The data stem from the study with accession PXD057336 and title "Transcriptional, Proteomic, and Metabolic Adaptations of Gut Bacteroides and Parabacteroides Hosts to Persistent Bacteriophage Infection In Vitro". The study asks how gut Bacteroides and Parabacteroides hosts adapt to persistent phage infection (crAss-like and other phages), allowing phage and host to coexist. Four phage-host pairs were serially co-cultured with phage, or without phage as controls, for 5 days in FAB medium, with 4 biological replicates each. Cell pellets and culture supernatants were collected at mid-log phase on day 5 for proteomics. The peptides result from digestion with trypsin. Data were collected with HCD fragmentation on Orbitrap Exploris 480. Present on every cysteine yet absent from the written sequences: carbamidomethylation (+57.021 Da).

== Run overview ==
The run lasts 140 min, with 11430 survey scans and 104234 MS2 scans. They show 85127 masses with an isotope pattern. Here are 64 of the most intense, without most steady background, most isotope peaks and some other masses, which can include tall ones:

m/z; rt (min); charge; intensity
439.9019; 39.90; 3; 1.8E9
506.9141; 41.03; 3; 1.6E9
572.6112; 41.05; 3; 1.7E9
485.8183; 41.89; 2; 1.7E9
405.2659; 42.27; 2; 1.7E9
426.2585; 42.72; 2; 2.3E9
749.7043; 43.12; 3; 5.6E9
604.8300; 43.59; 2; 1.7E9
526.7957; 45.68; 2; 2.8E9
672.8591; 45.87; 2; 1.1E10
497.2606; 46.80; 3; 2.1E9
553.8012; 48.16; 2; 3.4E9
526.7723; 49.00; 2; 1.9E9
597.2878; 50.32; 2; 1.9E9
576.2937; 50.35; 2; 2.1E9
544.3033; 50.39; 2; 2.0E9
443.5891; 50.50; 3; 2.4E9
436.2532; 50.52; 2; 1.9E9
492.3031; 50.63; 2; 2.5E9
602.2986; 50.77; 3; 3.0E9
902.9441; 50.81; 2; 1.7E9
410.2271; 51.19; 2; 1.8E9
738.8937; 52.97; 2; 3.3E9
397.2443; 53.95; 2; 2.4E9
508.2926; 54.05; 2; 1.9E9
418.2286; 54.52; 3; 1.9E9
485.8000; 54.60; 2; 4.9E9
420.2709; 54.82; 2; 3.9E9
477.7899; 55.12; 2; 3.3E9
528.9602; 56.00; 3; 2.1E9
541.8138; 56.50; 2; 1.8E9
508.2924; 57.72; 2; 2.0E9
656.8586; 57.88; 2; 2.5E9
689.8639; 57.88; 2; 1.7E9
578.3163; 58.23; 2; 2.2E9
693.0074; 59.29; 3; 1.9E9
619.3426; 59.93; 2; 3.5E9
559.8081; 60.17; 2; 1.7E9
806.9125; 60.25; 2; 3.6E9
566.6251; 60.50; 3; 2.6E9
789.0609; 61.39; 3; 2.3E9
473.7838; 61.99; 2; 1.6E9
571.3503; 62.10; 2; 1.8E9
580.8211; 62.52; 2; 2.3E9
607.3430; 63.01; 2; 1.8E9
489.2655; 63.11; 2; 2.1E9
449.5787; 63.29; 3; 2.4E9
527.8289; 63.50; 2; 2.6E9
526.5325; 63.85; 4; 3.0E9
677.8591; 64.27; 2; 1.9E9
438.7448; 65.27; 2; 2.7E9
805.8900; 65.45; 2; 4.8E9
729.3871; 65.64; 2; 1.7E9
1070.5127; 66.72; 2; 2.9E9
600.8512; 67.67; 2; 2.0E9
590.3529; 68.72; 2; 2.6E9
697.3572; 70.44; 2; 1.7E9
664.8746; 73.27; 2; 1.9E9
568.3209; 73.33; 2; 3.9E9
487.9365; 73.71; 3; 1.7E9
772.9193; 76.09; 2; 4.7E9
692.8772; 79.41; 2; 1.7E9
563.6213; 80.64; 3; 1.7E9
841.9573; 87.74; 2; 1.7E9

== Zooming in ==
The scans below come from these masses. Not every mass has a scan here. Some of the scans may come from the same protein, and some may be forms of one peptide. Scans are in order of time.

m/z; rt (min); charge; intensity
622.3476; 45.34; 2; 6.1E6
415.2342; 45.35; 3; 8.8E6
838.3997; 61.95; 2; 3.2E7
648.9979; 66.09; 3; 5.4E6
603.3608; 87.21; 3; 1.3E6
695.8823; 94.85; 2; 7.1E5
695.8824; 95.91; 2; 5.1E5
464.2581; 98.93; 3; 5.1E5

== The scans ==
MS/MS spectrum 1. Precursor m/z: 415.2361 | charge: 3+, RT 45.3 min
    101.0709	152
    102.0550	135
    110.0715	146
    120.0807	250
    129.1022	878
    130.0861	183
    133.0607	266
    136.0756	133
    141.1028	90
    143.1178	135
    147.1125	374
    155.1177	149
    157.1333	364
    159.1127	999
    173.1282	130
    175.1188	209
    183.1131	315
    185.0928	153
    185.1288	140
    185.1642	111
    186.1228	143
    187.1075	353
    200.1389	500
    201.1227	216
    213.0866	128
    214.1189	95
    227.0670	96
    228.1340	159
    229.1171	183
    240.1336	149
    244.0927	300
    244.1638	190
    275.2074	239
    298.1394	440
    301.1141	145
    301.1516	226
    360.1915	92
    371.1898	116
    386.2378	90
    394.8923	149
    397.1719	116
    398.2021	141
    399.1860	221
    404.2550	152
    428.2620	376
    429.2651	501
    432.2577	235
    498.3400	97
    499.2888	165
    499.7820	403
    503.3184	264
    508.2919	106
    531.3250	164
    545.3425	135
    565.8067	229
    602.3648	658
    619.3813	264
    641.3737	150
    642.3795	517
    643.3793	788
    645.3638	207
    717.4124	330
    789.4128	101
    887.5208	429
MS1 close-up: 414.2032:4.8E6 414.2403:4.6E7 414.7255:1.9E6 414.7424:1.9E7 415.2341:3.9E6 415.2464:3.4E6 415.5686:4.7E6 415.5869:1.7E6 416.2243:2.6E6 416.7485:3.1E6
Candidate: LDILDELREK, 85%
From: Nucleoside triphosphate pyrophosphohydrolase (DWX27_04425, A0A3E4KZR9, Bacteroides intestinalis)
Annotation:
129.1022: y1-H2O
499.7820: y8-NH3²⁺
147.1125: y1
432.2577: y3
565.8067: y9²⁺
201.1227: a2
229.1171: b2
130.0861: y1-NH3
499.2888: y8-H2O²⁺
102.0550: Imm-E
545.3425: y4
508.2919: y8²⁺
789.4128: y6

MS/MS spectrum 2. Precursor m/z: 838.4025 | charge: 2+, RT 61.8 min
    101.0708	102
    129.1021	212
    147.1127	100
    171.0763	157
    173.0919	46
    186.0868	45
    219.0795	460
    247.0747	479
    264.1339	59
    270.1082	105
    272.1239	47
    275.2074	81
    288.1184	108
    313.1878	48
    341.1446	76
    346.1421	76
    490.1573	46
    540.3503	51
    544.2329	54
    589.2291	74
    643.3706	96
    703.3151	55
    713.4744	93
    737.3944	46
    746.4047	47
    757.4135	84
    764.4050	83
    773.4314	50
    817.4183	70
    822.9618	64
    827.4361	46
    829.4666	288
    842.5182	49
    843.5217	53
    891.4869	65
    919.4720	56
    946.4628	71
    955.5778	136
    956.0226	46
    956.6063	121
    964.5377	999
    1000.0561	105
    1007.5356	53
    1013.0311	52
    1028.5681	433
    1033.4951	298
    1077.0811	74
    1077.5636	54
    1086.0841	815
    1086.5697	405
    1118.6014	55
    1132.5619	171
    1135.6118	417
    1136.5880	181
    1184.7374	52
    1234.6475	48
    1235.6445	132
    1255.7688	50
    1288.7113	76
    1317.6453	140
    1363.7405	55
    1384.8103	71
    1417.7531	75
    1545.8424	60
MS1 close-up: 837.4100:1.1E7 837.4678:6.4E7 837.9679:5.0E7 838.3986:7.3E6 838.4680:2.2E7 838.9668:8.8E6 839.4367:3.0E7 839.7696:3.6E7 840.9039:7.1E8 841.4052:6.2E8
Candidate: ADTAGQVSENWEQLK, 90%
From: Nucleoside triphosphate pyrophosphohydrolase (DWX27_04425, A0A3E4KZR9, Bacteroides intestinalis)
Annotation:
1033.4951: y8
129.1021: y1-H2O
1132.5619: y9
1317.6453: y11
288.1184: b3
270.1082: b3-H2O
101.0708: Imm-Q
147.1127: y1
341.1446: b4-H2O
946.4628: y7
817.4183: y6
544.2329: b6

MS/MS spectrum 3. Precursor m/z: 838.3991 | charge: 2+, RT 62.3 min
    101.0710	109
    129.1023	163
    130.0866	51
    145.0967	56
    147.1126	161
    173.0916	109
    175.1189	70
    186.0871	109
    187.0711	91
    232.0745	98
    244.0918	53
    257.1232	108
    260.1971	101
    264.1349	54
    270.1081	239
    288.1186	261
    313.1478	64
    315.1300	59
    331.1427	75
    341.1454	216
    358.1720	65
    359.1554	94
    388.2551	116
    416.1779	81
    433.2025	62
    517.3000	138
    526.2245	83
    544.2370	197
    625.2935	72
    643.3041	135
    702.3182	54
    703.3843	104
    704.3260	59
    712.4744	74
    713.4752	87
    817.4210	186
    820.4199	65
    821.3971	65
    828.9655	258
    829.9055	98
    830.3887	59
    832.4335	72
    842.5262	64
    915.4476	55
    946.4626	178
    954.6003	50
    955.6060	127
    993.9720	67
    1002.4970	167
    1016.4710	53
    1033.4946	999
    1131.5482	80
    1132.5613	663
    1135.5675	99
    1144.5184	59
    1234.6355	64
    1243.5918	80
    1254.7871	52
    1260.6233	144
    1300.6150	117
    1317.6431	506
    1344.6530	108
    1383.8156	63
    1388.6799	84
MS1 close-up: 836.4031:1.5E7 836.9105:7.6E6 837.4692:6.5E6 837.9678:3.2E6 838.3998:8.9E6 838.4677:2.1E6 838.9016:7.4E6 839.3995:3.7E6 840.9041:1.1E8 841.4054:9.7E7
The same precursor as scan 2 and at about the same time. Shared peaks include scan 2's b3, b6, y1, y6, y7, y8, y9 and y11.
Candidate: ADTAGQVSENWEQLK, 99%
From: Nucleoside triphosphate pyrophosphohydrolase (DWX27_04425, A0A3E4KZR9, Bacteroides intestinalis)
Annotation:
1033.4946: y8
1132.5613: y9
1317.6431: y11
288.1186: b3
270.1081: b3-H2O
341.1454: b4-H2O
544.2370: b6
817.4210: y6
946.4626: y7
129.1023: y1-H2O
147.1126: y1
1260.6233: y10
517.3000: y4
643.3041: b7
1300.6150: y11-NH3
388.2551: y3
101.0710: Imm-Q
186.0871: GQ internal
173.0916: TA internal
257.1232: AGQ internal
703.3843: y5
260.1971: y2
359.1554: b4
187.0711: b2
1388.6799: y12
526.2245: b6-H2O
416.1779: b5
1243.5918: y10-NH3
625.2935: b7-H2O
358.1720: TAGQ internal
145.0967: TA-CO internal
244.0918: EN internal
1016.4710: y8-NH3
130.0866: y1-NH3

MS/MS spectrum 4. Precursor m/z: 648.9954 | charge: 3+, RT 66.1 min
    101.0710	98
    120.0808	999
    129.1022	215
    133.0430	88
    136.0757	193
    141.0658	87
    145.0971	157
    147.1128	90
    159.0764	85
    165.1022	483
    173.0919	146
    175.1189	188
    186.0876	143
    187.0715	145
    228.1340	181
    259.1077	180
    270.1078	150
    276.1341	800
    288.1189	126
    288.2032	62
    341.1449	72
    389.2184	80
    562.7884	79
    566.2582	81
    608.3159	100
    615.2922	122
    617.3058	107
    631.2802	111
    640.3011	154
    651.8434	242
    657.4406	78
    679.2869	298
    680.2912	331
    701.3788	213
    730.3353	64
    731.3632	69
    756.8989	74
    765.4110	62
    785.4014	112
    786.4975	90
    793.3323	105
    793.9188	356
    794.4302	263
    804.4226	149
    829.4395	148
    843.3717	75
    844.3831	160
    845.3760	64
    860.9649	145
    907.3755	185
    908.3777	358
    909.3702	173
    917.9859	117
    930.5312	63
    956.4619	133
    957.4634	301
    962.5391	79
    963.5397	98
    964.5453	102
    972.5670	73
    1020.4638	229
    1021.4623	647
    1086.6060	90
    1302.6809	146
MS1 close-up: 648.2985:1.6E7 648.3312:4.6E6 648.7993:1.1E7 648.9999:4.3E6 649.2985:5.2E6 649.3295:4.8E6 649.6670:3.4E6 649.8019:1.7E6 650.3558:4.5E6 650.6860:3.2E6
Against scan 2, the neutral mass is about 269.17 Da heavier. Shared peaks include that scan's b3. Shifted by that mass: scan 2's y6 to 1086.6060 (y8 here), y8 to 1302.6809 (y10 here).
Candidate: ADTAGQVSENWEQLKLR, 99%
From: Nucleoside triphosphate pyrophosphohydrolase (DWX27_04425, A0A3E4KZR9, Bacteroides intestinalis)
Annotation:
793.9188: y13²⁺
651.8434: y10²⁺
701.3788: y11²⁺
175.1189: y1
270.1078: b3-H2O
829.4395: y14²⁺
1302.6809: y10
187.0715: b2
288.1189: b3
785.4014: y13-NH3²⁺
101.0710: Imm-Q
1086.6060: y8
159.0764: a2
657.4406: y5
756.8989: y12-NH3²⁺
972.5670: y7
341.1449: b4-H2O
730.3353: b8
288.2032: y2
765.4110: y12²⁺
Another precursor seems to contribute: FQLNNPMM(+15.99)ER, 2+, precursor 648.30. Ions: b2 276.1341, b3 389.2184, b5 617.3058, y5 679.2869, y6 793.3323, y7 907.3755, y8 1020.4638

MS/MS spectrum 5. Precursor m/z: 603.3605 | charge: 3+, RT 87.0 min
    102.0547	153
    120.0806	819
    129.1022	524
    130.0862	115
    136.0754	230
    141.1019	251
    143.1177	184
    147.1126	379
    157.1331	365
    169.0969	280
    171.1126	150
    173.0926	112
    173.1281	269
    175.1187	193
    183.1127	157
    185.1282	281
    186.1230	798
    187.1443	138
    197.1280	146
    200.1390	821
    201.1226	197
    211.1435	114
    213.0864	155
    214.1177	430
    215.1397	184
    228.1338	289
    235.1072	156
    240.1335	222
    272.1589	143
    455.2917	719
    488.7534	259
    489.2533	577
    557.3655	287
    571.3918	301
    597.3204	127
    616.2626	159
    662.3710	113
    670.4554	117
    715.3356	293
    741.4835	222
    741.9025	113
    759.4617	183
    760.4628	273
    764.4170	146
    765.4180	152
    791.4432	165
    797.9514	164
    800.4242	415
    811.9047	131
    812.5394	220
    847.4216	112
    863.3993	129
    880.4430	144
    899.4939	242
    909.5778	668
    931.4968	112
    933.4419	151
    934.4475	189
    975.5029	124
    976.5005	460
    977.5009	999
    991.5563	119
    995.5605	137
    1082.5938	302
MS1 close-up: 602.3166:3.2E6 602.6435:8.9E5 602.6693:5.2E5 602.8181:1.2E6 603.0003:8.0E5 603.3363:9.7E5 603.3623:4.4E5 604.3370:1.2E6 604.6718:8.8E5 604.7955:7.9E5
Candidate: GGNKSVLSGVPAALPSLIK, 90%
From: Nucleoside triphosphate pyrophosphohydrolase (DWX27_04425, A0A3E4KZR9, Bacteroides intestinalis)
Annotation:
455.2917: y9²⁺
909.5778: y9
129.1022: y1-H2O
800.4242: b9
147.1126: y1
557.3655: y5
899.4939: b10
240.1335: PAA internal
741.4835: y7
187.1443: y3²⁺
670.4554: y6
130.0862: y1-NH3

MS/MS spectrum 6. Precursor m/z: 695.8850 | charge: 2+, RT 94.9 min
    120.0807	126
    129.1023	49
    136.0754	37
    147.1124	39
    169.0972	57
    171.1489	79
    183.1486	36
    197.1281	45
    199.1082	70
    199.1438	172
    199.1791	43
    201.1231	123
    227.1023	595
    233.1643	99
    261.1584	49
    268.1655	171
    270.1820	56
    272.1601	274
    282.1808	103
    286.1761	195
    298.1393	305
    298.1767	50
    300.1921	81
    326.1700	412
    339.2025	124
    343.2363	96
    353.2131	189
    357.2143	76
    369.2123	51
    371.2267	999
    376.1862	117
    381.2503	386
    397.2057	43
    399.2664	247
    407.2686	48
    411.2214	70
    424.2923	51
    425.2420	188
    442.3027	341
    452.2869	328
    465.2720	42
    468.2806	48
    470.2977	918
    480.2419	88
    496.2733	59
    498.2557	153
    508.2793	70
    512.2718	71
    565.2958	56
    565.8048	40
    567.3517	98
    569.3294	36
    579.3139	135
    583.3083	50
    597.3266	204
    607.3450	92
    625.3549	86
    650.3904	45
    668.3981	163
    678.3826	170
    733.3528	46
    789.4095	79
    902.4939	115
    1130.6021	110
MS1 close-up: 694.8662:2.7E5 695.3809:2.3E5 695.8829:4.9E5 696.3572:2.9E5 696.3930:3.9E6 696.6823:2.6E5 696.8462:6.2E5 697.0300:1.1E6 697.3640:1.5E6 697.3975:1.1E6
Against scan 1, this peptide measures about 147.07 Da heavier. Shared peaks include that scan's y1, y6 and y9²⁺. Shifted by that mass: scan 1's b2 to 376.1862 (b3 here).
Candidate: FLDILDELREK, 90%
From: Nucleoside triphosphate pyrophosphohydrolase (DWX27_04425, A0A3E4KZR9, Bacteroides intestinalis)
Annotation:
120.0807: Imm-F
376.1862: b3
902.4939: y7
1130.6021: y9
233.1643: a2
789.4095: y6
129.1023: y1-H2O
261.1584: b2
565.8048: y9²⁺
147.1124: y1

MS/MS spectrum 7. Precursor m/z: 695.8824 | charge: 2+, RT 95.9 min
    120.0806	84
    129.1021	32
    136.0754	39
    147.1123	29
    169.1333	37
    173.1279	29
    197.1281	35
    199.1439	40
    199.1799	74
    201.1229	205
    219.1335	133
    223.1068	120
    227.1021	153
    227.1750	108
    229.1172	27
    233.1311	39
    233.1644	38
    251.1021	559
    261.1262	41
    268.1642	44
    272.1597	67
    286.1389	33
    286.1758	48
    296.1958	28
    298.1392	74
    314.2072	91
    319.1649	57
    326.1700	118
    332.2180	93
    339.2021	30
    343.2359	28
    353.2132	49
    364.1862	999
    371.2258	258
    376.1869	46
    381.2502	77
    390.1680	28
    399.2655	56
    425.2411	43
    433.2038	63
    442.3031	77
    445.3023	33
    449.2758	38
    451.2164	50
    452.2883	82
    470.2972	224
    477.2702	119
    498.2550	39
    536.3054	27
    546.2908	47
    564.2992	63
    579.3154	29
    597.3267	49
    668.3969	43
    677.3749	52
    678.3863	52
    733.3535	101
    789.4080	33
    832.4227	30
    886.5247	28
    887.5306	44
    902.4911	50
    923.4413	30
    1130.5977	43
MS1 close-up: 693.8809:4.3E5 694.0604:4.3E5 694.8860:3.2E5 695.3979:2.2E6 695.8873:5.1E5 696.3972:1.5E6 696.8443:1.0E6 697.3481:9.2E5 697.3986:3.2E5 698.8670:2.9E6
The same precursor as scan 6. Recurring here: scan 6's b3, y1, y6, y7 and y9.
Candidate: FLDILDELREK, 90%
From: Nucleoside triphosphate pyrophosphohydrolase (DWX27_04425, A0A3E4KZR9, Bacteroides intestinalis)
Annotation:
120.0806: Imm-F
902.4911: y7
376.1869: b3
1130.5977: y9
233.1644: a2
789.4080: y6
129.1021: y1-H2O
147.1123: y1
Another precursor seems to contribute: DLGFQVPDINM(+15.99)K, 2+, precursor 696.84. Ions: b2 229.1172, b3 286.1389, b4 433.2038, y6 733.3535, y7 832.4227

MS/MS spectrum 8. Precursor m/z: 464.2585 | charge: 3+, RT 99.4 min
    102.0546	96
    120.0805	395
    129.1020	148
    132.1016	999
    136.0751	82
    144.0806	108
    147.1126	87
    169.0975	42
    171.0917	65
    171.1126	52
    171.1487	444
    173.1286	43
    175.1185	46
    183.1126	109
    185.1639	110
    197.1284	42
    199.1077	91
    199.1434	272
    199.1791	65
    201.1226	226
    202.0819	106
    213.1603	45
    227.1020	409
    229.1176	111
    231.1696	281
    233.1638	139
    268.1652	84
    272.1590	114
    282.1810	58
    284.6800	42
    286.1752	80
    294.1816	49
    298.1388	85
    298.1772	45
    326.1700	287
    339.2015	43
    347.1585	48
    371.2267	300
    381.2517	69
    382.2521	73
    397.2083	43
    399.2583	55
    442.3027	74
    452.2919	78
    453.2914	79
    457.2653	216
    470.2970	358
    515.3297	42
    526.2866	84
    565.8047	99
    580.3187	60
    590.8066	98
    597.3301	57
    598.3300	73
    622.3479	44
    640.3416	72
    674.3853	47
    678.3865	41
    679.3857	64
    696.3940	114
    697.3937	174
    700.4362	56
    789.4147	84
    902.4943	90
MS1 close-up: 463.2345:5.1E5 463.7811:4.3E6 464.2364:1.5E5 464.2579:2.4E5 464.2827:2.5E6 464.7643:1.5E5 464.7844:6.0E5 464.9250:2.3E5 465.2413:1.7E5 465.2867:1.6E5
The same neutral mass as scan 6, in a different charge state, but 4 min later. Recurring here: scan 6's y1, y6, y7 and y9²⁺.
Candidate: FLDILDELREK, 90%
From: Nucleoside triphosphate pyrophosphohydrolase (DWX27_04425, A0A3E4KZR9, Bacteroides intestinalis)
Annotation:
120.0805: Imm-F
129.1020: y1-H2O
233.1638: a2
565.8047: y9²⁺
102.0546: Imm-E
902.4943: y7
147.1126: y1
789.4147: y6
674.3853: y5
622.3479: y10²⁺
Another precursor seems to contribute: VVSLAPEVL, 2+, precursor 463.78. Ions: y1 132.1016, b2 199.1434, y2 231.1696, b3 286.1752, b4 399.2583, y4 457.2653, b5 470.2970, b7 696.3940

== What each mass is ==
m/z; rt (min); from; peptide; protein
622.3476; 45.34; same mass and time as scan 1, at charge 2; LDILDELREK; Nucleoside triphosphate pyrophosphohydrolase (A0A3E4KZR9)
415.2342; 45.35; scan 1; LDILDELREK; Nucleoside triphosphate pyrophosphohydrolase (A0A3E4KZR9)
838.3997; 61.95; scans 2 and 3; ADTAGQVSENWEQLK; Nucleoside triphosphate pyrophosphohydrolase (A0A3E4KZR9)
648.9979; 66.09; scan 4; ADTAGQVSENWEQLKLR; Nucleoside triphosphate pyrophosphohydrolase (A0A3E4KZR9)
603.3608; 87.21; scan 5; GGNKSVLSGVPAALPSLIK; Nucleoside triphosphate pyrophosphohydrolase (A0A3E4KZR9)
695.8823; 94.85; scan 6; FLDILDELREK; Nucleoside triphosphate pyrophosphohydrolase (A0A3E4KZR9)
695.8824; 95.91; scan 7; FLDILDELREK; Nucleoside triphosphate pyrophosphohydrolase (A0A3E4KZR9)
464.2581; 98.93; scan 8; FLDILDELREK; Nucleoside triphosphate pyrophosphohydrolase (A0A3E4KZR9)

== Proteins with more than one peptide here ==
- Scans 1, 2, 3, 4, 5, 6, 7 and 8: 5 peptides of Nucleoside triphosphate pyrophosphohydrolase (DWX27_04425, A0A3E4KZR9, Bacteroides intestinalis). These scans cover residues 15-25, 110-126 and 129-147 of its 262 residues.